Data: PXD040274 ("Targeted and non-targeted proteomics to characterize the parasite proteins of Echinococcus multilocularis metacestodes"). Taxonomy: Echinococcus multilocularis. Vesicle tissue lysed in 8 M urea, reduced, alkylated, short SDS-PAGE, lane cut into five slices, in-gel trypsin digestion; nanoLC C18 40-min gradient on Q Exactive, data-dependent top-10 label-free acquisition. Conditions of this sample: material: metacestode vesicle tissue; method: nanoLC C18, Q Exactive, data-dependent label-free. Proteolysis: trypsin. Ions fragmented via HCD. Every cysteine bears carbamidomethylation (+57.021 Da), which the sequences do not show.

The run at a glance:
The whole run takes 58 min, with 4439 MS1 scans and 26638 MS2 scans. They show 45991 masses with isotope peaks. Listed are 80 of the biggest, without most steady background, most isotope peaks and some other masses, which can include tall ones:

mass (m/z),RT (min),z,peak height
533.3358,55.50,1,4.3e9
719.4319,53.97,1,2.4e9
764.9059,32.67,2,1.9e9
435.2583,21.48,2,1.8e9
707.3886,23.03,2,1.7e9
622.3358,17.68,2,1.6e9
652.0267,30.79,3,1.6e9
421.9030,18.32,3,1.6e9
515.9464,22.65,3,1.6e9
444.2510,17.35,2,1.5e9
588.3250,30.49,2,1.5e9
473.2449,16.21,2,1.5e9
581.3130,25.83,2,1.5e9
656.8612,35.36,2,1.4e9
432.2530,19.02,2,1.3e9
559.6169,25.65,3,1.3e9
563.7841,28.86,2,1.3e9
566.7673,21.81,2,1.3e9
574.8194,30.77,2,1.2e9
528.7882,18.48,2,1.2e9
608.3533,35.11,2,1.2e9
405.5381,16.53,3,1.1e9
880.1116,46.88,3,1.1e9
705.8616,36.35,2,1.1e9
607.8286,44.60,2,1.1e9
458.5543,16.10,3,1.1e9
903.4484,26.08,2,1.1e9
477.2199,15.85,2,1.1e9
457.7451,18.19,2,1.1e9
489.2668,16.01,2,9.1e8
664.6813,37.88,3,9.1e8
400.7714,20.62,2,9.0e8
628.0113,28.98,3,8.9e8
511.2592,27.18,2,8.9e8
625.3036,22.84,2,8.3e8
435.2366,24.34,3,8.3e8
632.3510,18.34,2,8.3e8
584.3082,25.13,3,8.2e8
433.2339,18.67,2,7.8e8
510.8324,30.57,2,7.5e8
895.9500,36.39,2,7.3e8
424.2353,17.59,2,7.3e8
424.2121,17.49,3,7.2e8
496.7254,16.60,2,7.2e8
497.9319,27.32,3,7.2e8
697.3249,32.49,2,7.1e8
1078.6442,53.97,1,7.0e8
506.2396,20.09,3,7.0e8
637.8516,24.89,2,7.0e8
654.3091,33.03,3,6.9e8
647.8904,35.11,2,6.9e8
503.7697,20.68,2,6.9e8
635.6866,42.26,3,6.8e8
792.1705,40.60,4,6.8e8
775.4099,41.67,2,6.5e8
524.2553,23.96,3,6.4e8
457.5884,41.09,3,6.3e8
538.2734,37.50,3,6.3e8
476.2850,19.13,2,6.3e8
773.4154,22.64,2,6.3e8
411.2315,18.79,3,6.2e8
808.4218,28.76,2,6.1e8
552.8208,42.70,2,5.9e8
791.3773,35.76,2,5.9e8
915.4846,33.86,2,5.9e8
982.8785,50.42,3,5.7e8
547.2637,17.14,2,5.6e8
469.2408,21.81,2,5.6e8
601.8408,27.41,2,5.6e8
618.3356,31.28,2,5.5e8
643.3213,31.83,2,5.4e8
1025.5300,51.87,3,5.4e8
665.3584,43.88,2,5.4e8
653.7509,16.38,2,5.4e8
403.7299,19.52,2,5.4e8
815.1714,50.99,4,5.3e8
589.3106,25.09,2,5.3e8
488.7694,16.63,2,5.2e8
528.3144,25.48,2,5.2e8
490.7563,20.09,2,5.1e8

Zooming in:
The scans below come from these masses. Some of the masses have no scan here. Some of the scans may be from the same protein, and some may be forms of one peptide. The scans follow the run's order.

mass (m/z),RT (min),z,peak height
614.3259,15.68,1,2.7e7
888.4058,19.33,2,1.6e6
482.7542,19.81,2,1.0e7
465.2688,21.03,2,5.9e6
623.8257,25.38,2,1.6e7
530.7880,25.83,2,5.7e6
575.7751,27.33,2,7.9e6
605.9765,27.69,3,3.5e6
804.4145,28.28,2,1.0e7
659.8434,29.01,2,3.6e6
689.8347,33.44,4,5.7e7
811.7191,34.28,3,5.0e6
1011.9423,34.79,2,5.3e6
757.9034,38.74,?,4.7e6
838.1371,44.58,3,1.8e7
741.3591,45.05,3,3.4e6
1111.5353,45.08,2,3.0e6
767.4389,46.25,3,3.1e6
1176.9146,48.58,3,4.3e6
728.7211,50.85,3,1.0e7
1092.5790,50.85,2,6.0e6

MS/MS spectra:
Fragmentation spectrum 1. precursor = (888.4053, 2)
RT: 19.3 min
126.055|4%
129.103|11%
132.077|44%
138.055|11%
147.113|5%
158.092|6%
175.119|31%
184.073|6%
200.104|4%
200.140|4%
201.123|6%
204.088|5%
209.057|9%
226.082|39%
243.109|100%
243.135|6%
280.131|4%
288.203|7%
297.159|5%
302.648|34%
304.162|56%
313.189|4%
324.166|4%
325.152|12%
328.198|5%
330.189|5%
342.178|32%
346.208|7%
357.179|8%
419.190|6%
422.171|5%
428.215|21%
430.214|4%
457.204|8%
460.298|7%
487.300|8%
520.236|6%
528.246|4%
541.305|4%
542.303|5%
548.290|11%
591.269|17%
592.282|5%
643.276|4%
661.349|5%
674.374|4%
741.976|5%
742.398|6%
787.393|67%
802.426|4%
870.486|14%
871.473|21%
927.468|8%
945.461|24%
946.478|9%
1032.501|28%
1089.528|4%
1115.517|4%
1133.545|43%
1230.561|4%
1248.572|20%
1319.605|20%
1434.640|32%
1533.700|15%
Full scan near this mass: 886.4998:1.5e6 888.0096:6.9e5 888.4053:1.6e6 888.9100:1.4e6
What each peak is: y1 +R (175.119); y2 +E (304.162); y3 +D (419.190); y4 +T (520.236); y5 +A (591.269); y7 +PV (787.393); y9 +GT (945.461); y10 +S (1032.501); y11 +T (1133.545); y12 +D (1248.572); y13 +A (1319.605); y14 +D (1434.640); y15 +V (1533.700); b2 +NQ (243.109); b3 +V (342.178); b4 +D (457.204); b5 +A (528.246); b6 +D (643.276); y1-17 (158.092); y9-18 (927.468); y12-18 (1230.561); b2-17 (226.082); b3-18 (324.166); b3-17 (325.152)
Leading candidate: NQVDADTSGTPVATDER [confident]

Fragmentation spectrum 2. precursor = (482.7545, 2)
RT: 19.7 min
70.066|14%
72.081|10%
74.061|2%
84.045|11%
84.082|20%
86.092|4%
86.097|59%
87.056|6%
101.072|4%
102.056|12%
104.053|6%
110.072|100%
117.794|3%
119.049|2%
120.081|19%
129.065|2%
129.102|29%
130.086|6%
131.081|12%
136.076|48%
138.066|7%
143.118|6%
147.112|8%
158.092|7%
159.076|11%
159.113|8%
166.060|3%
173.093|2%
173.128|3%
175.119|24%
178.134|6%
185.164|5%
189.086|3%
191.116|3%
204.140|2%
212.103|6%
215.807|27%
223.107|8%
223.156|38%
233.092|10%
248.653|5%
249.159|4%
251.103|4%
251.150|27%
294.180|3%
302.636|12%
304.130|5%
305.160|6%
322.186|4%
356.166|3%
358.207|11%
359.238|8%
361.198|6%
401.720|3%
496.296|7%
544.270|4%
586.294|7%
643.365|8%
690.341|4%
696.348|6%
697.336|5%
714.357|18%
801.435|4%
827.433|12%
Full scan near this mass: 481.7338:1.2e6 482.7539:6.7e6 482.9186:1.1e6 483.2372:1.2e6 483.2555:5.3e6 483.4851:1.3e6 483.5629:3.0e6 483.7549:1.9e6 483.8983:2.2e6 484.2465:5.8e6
What each peak is: y1 +R (175.119); y2 +F (322.186); y4 +TY (586.294); y5 +Q (714.357); y6 +L (827.433); b2 +HL (251.150); y1-17 (158.092); y2-17 (305.160); y5-18 (696.348); y5-17 (697.336); b3-18 (361.198); a2 (223.156); immonium T (74.061); immonium Q-17 (84.045); immonium L/I (86.097); immonium Q (101.072); immonium H (110.072); immonium F (120.081); immonium Y (136.076)
Leading candidate: HLQTYFR [confident]

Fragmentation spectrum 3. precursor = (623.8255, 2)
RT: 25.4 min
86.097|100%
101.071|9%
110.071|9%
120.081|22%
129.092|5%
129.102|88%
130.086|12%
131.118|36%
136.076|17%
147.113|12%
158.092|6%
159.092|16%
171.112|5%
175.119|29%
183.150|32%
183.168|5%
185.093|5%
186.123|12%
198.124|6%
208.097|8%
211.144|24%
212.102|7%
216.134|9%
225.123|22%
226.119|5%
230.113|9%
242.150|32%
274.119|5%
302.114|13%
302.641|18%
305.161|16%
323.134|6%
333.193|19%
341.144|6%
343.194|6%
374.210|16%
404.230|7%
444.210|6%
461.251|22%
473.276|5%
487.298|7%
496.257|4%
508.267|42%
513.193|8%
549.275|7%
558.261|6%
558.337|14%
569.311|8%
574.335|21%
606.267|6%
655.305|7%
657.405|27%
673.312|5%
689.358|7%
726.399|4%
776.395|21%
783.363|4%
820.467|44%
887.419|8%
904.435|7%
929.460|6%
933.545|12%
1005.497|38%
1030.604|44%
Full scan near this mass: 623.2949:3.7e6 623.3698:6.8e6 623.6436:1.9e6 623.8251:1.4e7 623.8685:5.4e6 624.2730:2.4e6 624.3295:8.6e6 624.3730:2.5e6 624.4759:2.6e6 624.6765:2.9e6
What each peak is: y1 +K (147.113); y2 +W (333.193); y3 +A (404.230); y4 +G (461.251); y5 +L (574.335); y6 +D (689.358); y7 +S (776.395); y9 +TQ (1005.497); b2 +IQ (242.150); b3 +T (343.194); b6 +QSD (673.312); y1-18 (129.102); y1-17 (130.086); y8-17 (887.419); b2-17 (225.123); b6-18 (655.305); QSDL internal (444.210); immonium L/I (86.097); immonium Q (101.071); immonium W (159.092)
Leading candidate: IQTQSDLGAWK [confident]

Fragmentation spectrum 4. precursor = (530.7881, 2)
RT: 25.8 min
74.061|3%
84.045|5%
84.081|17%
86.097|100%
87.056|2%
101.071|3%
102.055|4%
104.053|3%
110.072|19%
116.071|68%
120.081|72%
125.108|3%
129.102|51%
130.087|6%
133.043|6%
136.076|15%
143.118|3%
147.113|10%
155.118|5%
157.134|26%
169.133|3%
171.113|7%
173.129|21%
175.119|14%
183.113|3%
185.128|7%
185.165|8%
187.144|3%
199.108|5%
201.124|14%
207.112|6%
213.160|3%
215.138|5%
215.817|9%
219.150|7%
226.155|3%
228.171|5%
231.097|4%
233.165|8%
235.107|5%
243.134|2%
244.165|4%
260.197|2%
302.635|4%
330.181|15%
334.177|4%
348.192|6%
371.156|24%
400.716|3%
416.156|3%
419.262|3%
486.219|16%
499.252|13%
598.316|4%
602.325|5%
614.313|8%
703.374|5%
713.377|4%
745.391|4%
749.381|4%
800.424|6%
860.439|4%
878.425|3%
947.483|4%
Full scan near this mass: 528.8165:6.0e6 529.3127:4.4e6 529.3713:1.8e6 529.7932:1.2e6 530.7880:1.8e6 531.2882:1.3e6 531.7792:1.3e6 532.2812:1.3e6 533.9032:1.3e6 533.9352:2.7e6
What each peak is: y1 +P (116.071); y2 +D (231.097); y5 +PTG (486.219); y6 +K (614.313); y7 +V (713.377); y9 +SF (947.483); b2 +LS (201.124); b3 +F (348.192); y4-18 (371.156); b2-18 (183.113); b3-18 (330.181); a2 (173.129); PT-28 internal (171.113); PT internal (199.108); SF-28 internal (207.112); KP internal (226.155); VK internal (228.171); SF internal (235.107); SFV internal (334.177); immonium T (74.061); immonium K-17 (84.081); immonium L/I (86.097); immonium F (120.081)
Leading candidate: LSFVKPTGDP [confident]

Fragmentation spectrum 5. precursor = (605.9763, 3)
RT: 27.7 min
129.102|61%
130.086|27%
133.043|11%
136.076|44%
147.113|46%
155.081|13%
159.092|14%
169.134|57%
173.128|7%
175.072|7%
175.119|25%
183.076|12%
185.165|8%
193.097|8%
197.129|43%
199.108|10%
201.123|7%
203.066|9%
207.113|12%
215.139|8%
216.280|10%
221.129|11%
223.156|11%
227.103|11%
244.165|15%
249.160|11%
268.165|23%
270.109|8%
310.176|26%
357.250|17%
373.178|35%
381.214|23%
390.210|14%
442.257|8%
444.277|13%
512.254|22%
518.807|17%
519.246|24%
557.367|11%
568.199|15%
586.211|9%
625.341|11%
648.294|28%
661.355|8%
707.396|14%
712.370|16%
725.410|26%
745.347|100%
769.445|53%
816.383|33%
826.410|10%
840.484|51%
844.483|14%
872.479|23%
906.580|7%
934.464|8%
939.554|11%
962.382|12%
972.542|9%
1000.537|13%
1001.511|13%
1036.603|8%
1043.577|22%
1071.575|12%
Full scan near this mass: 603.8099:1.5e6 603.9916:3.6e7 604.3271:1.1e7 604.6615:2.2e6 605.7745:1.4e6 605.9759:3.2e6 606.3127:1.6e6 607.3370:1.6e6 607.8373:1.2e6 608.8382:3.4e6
What each peak is: y1 +R (175.119); y3 +SQ (390.210); y5 +EE (648.294); y6 +P (745.347); y6^2+ (373.178); y7 +A (816.383); b3 +WVR (442.257); b6 +PVS (725.410); b7 +F (872.479); b8 +Q (1000.537); b9 +A (1071.575); b6-18 (707.396); a7 (844.483); a8 (972.542); a9 (1043.577); immonium W (159.092)
Leading candidate: WVRPVSFQAPEESQR [confident]

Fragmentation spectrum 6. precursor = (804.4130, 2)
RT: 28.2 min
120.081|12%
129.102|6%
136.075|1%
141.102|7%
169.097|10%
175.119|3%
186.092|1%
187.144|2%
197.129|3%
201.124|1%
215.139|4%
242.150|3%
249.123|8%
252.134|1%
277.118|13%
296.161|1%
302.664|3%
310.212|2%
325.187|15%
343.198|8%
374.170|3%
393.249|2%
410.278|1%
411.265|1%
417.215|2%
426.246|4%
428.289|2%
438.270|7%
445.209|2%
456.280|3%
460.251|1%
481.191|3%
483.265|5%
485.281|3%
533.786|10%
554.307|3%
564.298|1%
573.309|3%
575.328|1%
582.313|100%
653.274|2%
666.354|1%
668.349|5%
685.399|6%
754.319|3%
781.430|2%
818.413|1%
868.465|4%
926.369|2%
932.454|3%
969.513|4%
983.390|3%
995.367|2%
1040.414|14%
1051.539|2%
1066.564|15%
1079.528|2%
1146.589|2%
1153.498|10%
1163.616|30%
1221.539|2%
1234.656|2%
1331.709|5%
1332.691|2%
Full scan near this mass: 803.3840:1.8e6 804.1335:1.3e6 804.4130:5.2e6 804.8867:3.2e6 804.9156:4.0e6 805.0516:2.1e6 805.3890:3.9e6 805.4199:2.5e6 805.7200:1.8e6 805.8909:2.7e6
What each peak is: y1 +R (175.119); y4 +PPG (426.246); y5 +G (483.265); y6 +A (554.307); y7 +N (668.349); y8 +L (781.430); y9 +S (868.465); y10 +T (969.513); y11 +P (1066.564); y11^2+ (533.786); y12 +P (1163.616); y12^2+ (582.313); y13 +A (1234.656); y14 +P (1331.709); y14^2+ (666.354); b2 +FE (277.118); b3 +P (374.170); b4 +A (445.209); y12-17 (1146.589); y12-18^2+ (573.309); a2 (249.123); a4 (417.215); PA-28 internal (141.102); PA internal (169.097); SL internal (201.124); GPP internal (252.134); PPT internal (296.161); immonium F (120.081)
Leading candidate: FEPAPPTSLNAGPPGR [confident]

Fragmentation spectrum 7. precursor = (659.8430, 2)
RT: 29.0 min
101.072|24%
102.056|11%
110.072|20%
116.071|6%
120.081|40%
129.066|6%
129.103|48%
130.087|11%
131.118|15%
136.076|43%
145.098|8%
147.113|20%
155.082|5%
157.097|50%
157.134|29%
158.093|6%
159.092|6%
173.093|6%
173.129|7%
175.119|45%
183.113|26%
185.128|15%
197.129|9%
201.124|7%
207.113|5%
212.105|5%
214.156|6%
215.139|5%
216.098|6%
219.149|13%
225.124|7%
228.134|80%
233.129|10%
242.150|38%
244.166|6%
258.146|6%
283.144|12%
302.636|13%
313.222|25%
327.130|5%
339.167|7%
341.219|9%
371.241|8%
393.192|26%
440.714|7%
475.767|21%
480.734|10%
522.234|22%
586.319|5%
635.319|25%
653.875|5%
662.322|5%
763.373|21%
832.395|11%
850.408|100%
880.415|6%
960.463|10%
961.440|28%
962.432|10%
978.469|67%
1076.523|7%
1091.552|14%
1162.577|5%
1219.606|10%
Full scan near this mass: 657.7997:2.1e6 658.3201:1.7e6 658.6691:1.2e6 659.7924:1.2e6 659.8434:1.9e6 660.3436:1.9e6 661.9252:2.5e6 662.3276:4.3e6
What each peak is: y1 +R (175.119); y3 +SM (393.192); y4 +E (522.234); y5 +L (635.319); y6 +Q (763.373); y7 +S (850.408); y8 +Q (978.469); y9 +L (1091.552); y11 +GA (1219.606); b2 +VG (157.097); b3 +A (228.134); b4 +L (341.219); y1-17 (158.093); y7-18 (832.395); y8-18 (960.463); y8-17 (961.440); y8-18^2+ (480.734); a2 (129.103); a4 (313.222); GA internal (129.066); AL-28 internal (157.134); AL internal (185.128); LQ-28 internal (214.156); QS internal (216.098); LQ internal (242.150); immonium Q (101.072); immonium E (102.056)
Leading candidate: VGALQSQLESMR [confident]

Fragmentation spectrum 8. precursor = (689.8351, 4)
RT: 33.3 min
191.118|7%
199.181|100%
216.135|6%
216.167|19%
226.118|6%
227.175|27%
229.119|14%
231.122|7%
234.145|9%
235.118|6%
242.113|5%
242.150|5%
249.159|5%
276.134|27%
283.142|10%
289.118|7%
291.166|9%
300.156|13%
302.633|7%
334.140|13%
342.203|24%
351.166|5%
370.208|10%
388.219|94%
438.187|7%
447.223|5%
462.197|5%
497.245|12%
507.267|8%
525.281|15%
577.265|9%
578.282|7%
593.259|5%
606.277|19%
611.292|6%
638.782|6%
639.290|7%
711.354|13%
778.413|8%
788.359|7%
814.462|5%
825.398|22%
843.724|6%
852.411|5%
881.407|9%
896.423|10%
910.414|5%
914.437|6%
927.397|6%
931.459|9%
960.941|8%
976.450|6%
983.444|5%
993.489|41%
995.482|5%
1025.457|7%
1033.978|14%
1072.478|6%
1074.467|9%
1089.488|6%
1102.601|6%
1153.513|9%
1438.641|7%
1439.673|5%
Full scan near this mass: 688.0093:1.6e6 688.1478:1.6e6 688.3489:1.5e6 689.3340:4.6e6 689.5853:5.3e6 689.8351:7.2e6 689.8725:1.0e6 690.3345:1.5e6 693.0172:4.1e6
What each peak is: no ion series assigned
Leading candidate: no confident match

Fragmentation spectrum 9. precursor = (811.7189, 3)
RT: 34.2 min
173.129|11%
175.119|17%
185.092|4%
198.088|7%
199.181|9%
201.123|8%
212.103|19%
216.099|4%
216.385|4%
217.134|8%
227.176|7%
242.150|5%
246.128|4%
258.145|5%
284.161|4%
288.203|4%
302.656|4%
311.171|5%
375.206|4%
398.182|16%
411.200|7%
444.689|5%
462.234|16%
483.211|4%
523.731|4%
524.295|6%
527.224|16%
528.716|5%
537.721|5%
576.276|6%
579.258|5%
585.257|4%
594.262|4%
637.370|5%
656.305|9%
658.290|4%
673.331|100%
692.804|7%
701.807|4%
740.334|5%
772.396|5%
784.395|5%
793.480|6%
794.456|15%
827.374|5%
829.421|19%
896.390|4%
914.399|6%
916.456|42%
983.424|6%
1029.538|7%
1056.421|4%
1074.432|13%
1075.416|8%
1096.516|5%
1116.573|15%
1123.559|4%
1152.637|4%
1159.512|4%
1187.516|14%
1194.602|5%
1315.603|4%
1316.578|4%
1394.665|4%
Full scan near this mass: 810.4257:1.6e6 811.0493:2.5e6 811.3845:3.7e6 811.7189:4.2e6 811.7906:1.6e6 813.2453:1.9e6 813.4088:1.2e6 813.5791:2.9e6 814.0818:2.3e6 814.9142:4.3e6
What each peak is: y3 +WEK (462.234); y4 +N (576.276); y5 +P (673.331); y6 +V (772.396); y7 +G (829.421); y8 +S (916.456); y9 +L (1029.538); y10 +S (1116.573); b7 (740.334); b8 +S (827.374); b9 +S (914.399); b10 +C (1074.432); b10^2+ (537.721); b11 +L (1187.516); b11^2+ (594.262); b12^2+ +Q (658.290); b13^2+ +S (701.807); y2-18 (258.145); y5-17 (656.305); b9-18 (896.390); b10-18 (1056.421); b10-18^2+ (528.716); b13-18^2+ (692.804); SL-28 internal (173.129); QS-18 internal (198.088); SL internal (201.123); PN internal (212.103); QS internal (216.099); LQ internal (242.150); VPN internal (311.171); PNW internal (398.182); PNWE internal (527.224)
Leading candidate: TGPFAEHSSCLQSLSGVPNWEK as its M+2 isotope [confident]

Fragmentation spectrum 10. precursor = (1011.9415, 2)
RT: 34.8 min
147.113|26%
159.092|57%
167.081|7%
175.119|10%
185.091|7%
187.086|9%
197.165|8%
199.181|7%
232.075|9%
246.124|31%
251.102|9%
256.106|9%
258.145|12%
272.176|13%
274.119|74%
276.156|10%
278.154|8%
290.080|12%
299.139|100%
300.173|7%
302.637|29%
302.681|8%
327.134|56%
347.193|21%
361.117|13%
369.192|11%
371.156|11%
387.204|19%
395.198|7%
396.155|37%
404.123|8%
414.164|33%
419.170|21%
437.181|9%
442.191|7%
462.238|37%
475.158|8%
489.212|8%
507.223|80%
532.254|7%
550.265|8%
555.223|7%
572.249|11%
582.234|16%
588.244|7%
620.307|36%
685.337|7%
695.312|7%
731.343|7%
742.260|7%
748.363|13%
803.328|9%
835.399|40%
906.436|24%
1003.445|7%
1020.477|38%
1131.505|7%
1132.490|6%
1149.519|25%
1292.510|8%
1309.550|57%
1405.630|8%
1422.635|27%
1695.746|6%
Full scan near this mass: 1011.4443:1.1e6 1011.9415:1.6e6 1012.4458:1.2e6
What each peak is: y1 +K (147.113); y2 +E (276.156); y3 +A (347.193); y4 +C (507.223); y5 +I (620.307); y6 +Q (748.363); y7 +S (835.399); y8 +A (906.436); y9 +N (1020.477); y10 +E (1149.519); y11 +C (1309.550); y12 +L (1422.635); y14 +SW (1695.746); b2 +YY (327.134); b3 +S (414.164); y2-18 (258.145); y4-18 (489.212); y6-17 (731.343); y9-17 (1003.445); y10-18 (1131.505); y10-17 (1132.490); b3-18 (396.155); b4-18 (582.234); b5-18 (695.312); a2 (299.139); CA internal (232.075); SW-28 internal (246.124); YS internal (251.102); SW-18 internal (256.106); SW internal (274.119); CE internal (290.080); CAE internal (361.117); SWL-18 internal (369.192); SWL internal (387.204); CEN internal (404.123); YSW-18 internal (419.170); YSW internal (437.181); CENA internal (475.158); YSWL internal (550.265); immonium W (159.092)
Leading candidate: YYSWLCENASQICAEK as its M+1 isotope [confident]

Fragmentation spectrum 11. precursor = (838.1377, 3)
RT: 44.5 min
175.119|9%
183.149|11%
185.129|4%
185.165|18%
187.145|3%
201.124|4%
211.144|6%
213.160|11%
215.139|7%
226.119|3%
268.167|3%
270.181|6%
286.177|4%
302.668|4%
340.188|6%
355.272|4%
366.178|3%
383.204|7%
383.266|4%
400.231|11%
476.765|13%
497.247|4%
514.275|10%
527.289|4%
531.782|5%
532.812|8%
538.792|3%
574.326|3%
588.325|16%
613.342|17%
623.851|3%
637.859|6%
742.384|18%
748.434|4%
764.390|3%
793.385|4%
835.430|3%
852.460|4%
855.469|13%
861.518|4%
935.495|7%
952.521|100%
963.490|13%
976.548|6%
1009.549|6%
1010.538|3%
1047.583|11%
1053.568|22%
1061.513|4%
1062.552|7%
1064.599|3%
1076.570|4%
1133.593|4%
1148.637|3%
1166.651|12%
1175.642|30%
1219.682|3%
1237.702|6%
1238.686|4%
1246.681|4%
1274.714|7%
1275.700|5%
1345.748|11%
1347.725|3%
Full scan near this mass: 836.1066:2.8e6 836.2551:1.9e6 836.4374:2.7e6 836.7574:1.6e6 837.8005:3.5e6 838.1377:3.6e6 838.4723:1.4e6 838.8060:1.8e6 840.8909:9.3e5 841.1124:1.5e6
What each peak is: y1 +R (175.119); y3 +PQ (400.231); y4 +N (514.275); y5 +V (613.342); y6 +E (742.384); y7 +L (855.469); y8 +P (952.521); y8^2+ (476.765); y9 +T (1053.568); y9^2+ (527.289); y10 +L (1166.651); y11 +A (1237.702); b2 +VI (213.160); b3 +G (270.181); b4 +I (383.266); b7 +LDH (748.434); b8 +L (861.518); b9 +D (976.548); b10 +A (1047.583); b11 +Q (1175.642); b11^2+ (588.325); b12 +V (1274.714); b12^2+ (637.859); b13 +A (1345.748); y3-17 (383.204); y4-17 (497.247); y8-17 (935.495); y10-18 (1148.637); y11-18 (1219.682); a2 (185.165); a4 (355.272); PL-28 internal (183.149); AL internal (185.129); LT-28 internal (187.145); PL internal (211.144); LT internal (215.139); PQ internal (226.119); ALT-18 internal (268.167); ALT internal (286.177); PLE internal (340.188); LDH internal (366.178)
Leading candidate: VIGILDHLDAQVALTPLEVNPQR as its M+1 isotope [confident]

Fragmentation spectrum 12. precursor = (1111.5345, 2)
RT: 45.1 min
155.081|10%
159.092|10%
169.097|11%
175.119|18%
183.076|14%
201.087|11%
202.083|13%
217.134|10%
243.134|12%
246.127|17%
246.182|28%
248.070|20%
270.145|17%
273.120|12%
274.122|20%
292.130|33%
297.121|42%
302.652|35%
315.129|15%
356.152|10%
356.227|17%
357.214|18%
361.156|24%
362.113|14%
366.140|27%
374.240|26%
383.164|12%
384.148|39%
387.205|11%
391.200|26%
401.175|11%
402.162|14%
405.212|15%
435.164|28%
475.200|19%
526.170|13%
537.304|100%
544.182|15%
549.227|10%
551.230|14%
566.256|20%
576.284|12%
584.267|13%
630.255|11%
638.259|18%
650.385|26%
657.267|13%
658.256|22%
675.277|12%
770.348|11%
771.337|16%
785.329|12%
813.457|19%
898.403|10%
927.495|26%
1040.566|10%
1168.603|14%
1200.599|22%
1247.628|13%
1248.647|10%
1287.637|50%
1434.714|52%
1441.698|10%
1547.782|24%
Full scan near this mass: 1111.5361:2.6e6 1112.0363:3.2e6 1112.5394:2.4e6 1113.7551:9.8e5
What each peak is: y2 +VK (246.182); y3 +Q (374.240); y4 +Y (537.304); y5 +I (650.385); y6 +Y (813.457); y7 +N (927.495); y8 +I (1040.566); y9 +C (1200.599); y10 +S (1287.637); y11 +F (1434.714); y12 +L (1547.782); b2 +EA (201.087); b3 +N (315.129); b4 +S (402.162); b6 +CL (675.277); y3-18 (356.227); y3-17 (357.214); b2-18 (183.076); b3-18 (297.121); b4-18 (384.148); b5-18 (544.182); b6-18 (657.267); b6-17 (658.256); b7-18 (770.348); b7-17 (771.337); NS internal (202.083); CL-28 internal (246.127); SC internal (248.070); ANS internal (273.120); CL internal (274.122); YQ internal (292.130); SCL internal (361.156); NSC internal (362.113); CLL internal (387.205); INY internal (391.200); IYQ internal (405.212); NSCL internal (475.200); CINY internal (551.230)
Leading candidate: EANSCLLFSCINYIYQVK [confident]

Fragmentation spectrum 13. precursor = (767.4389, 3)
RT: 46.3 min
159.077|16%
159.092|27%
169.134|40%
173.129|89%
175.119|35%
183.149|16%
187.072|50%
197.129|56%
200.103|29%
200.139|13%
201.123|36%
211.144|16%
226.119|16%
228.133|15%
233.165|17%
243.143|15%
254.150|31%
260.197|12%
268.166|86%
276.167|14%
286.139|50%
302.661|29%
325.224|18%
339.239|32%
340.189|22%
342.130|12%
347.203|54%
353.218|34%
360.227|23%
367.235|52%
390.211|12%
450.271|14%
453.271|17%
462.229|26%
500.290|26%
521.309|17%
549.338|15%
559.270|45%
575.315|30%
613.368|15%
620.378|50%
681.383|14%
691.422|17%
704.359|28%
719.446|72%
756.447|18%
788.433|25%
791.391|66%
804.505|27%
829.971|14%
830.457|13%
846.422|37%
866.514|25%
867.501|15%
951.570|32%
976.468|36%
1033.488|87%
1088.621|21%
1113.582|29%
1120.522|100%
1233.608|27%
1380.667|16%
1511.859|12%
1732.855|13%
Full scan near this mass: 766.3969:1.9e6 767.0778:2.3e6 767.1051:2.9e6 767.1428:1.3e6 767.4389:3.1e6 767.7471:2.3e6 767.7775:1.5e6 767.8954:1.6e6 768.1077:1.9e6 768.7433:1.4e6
What each peak is: y2 +LK (260.197); y6 (691.422); y7 +L (804.505); y8 +F (951.570); y9 +H (1088.621); y13 (1511.859); y13^2+ (756.447); y14^2+ +F (829.971); b2 +GE (187.072); b3 +V (286.139); b7 (788.433); a2 (159.077)
Leading candidate: GEVLNKFPVVQHFLFGNLLK as its M+1 isotope [probable]

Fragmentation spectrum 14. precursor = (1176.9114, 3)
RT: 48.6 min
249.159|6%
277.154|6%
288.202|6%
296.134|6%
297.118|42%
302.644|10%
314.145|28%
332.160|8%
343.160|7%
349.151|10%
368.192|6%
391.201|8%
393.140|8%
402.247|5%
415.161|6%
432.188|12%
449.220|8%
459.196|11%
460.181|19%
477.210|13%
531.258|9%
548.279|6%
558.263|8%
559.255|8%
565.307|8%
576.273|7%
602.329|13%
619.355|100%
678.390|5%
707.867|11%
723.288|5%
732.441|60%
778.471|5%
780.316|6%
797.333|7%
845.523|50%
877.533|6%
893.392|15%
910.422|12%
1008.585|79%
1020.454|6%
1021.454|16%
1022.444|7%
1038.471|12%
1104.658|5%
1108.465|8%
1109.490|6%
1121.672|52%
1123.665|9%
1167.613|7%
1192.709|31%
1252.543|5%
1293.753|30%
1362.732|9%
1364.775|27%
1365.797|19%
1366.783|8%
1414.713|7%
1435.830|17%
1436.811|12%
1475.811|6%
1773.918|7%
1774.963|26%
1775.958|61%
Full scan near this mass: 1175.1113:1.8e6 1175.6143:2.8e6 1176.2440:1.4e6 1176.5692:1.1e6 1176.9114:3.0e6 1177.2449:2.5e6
What each peak is: y2 +LR (288.202); y5 +PAY (619.355); y6 +L (732.441); y7 +I (845.523); y8 +Y (1008.585); y9 +L (1121.672); y10 +A (1192.709); y11 +T (1293.753); y13 +AA (1435.830); b8 (797.333); b9 +L (910.422); b10 +Q (1038.471); y5-17 (602.329); b7-17 (723.288); b8-17 (780.316); b9-17 (893.392); b10-17 (1021.454); b13-17 (1252.543); LY-28 internal (249.159); LY internal (277.154); PAY internal (332.160)
Leading candidate: QIGHSGCGLQSGSSTELN[+0.9840]DYAATALYILPAYLR as its M+1 isotope [likely]; QIGHSGCGLQSGSSTELNDYAATALYILPAYLR as its M+2 isotope [unlikely]

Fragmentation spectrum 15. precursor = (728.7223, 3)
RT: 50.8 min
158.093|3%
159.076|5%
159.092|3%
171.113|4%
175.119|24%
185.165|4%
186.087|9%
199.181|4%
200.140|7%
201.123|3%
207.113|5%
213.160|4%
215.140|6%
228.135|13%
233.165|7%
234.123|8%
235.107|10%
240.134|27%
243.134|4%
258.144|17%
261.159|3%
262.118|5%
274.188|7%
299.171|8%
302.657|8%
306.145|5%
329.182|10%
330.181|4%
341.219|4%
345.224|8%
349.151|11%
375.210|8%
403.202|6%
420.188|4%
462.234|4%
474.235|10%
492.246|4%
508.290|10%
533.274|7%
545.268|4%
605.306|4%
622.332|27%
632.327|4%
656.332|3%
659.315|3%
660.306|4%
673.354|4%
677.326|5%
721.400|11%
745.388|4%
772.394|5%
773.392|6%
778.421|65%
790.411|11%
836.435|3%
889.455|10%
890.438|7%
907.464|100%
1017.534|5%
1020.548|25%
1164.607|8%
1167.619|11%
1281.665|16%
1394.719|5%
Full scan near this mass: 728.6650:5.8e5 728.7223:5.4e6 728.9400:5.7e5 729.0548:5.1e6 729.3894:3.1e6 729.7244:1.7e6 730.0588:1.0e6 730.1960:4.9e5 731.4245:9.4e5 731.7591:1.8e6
What each peak is: y1 +R (175.119); y2 +V (274.188); y3 +A (345.224); y4 +Y (508.290); y5 +N (622.332); y6 +V (721.400); y7 +G (778.421); y8 +E (907.464); y9 +I (1020.548); y10 +F (1167.619); y11 +N (1281.665); b2 +AS (159.076); b3 +V (258.144); b4 +A (329.182); b5 +Y (492.246); b7 +AN (677.326); b8 +I (790.411); b10 +IN (1017.534); b11 +F (1164.607); y1-17 (158.093); y5-17 (605.306); y8-18 (889.455); y8-17 (890.438); y11-18^2+ (632.327); b3-18 (240.134); b5-18 (474.235); b6-18 (545.268); b7-18 (659.315); b8-18 (772.394); VA internal (171.113); AN internal (186.087); NI-28 internal (200.140); AY-28 internal (207.113); IE-28 internal (215.140); NI internal (228.135); FI-28 internal (233.165); NF-28 internal (234.123); AY internal (235.107); IE internal (243.134); FI internal (261.159); NF internal (262.118); ANI internal (299.171); AYA internal (306.145); NII internal (341.219); YAN internal (349.151); AYAN internal (420.188); YANI internal (462.234)
Leading candidate: ASVAYANIINFIEGVNYAVR [confident]

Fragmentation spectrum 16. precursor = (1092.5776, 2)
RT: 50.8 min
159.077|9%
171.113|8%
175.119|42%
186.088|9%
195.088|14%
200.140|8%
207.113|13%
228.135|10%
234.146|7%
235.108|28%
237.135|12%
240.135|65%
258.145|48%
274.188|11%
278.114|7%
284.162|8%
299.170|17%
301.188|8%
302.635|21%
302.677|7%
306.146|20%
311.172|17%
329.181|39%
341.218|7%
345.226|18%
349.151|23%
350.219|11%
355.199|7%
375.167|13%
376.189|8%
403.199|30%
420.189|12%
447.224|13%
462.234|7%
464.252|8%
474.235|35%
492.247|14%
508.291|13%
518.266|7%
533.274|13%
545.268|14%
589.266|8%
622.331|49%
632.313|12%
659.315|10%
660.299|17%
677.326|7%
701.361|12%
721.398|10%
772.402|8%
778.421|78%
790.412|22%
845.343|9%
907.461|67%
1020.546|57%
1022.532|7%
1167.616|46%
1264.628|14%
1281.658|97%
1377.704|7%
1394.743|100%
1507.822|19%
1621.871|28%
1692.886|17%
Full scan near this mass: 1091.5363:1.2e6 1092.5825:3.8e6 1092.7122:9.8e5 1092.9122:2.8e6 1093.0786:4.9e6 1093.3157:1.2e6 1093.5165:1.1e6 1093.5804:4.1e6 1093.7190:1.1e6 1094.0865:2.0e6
The same neutral mass as scan 15, in a different charge state and at about the same time. Recurring here: scan 15's y4, y5, y6, y7, y8, y9, y10 and y11.
What each peak is: y1 +R (175.119); y2 +V (274.188); y3 +A (345.226); y4 +Y (508.291); y5 +N (622.331); y6 +V (721.398); y7 +G (778.421); y8 +E (907.461); y9 +I (1020.546); y10 +F (1167.616); y11 +N (1281.658); y12 +I (1394.743); y13 +I (1507.822); y14 +N (1621.871); y15 +A (1692.886); b2 +AS (159.077); b3 +V (258.145); b4 +A (329.181); b5 +Y (492.247); b7 +AN (677.326); b8 +I (790.412); y11-17 (1264.628); y12-17 (1377.704); b3-18 (240.135); b4-18 (311.172); b5-18 (474.235); b6-18 (545.268); b7-18 (659.315); b7-17 (660.299); b8-18 (772.402); a4 (301.188); a5 (464.252); VA internal (171.113); AN internal (186.088); NI-28 internal (200.140); AY-28 internal (207.113); NI internal (228.135); AY internal (235.108); NY internal (278.114); ANI internal (299.170); AYA internal (306.146); NII internal (341.218); YAN internal (349.151); AYAN internal (420.189); FIEG internal (447.224); YANI internal (462.234)
Leading candidate: ASVAYANIINFIEGVNYAVR [confident]

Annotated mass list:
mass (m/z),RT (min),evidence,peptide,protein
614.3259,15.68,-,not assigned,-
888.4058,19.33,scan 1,NQVDADTSGTPVATDER,Cleavage and polyadenylation (A0A087W0S3)
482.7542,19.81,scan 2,HLQTYFR,Serine/threonine-protein phosphatase 2A activator (A0A087W1U2)
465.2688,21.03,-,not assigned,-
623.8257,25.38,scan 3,IQTQSDLGAWK,Serine/threonine-protein phosphatase 2A activator (A0A087W1U2)
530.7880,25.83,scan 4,LSFVKPTGDP,Serine/threonine-protein phosphatase 2A activator (A0A087W1U2)
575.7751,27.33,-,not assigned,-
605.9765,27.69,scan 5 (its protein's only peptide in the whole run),WVRPVSFQAPEESQR,Oxysterol-binding protein (A0A068YGE5) (rests on one peptide)
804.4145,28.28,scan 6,FEPAPPTSLNAGPPGR,Serine/threonine-protein phosphatase 2A activator (A0A087W1U2)
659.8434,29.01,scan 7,VGALQSQLESMR,Cleavage and polyadenylation (A0A087W0S3)
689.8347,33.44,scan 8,not assigned,-
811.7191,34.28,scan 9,TGPFAEHSSCLQSLSGVPNWEK as its M+2 isotope,Serine/threonine-protein phosphatase 2A activator (A0A087W1U2)
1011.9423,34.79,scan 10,YYSWLCENASQICAEK as its M+1 isotope,Serine/threonine-protein phosphatase 2A activator (A0A087W1U2)
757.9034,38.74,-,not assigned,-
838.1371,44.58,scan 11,VIGILDHLDAQVALTPLEVNPQR as its M+1 isotope,Serine/threonine-protein phosphatase 2A activator (A0A087W1U2)
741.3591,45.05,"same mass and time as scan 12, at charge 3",EANSCLLFSCINYIYQVK,Serine/threonine-protein phosphatase 2A activator (A0A087W1U2)
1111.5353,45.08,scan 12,EANSCLLFSCINYIYQVK,Serine/threonine-protein phosphatase 2A activator (A0A087W1U2)
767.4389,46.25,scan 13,GEVLNKFPVVQHFLFGNLLK as its M+1 isotope,Serine/threonine-protein phosphatase 2A activator (A0A087W1U2)
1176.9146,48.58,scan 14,QIGHSGCGLQSGSSTELN[+0.9840]DYAATALYILPAYLR as its M+1 isotope (uncertain),Serine/threonine-protein phosphatase 2A activator (A0A087W1U2)
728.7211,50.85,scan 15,ASVAYANIINFIEGVNYAVR,Serine/threonine-protein phosphatase 2A activator (A0A087W1U2)
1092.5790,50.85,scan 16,ASVAYANIINFIEGVNYAVR,Serine/threonine-protein phosphatase 2A activator (A0A087W1U2)

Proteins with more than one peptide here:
- Scans 1 and 7: 2 peptides of Cleavage and polyadenylation (EmuJ_000197400, A0A087W0S3). These scans cover residues 34-45 and 144-160 of its 254 residues.
- Scans 2, 3, 4, 6, 9, 10, 11, 12, 13, 14, 15 and 16: 11 peptides of Serine/threonine-protein phosphatase 2A activator (EmuJ_000242700, A0A087W1U2). These scans cover residues 7-37, 54-76, 85-100, 152-184, 188-194, 241-280, 291-326 and 345-354 of its 354 residues.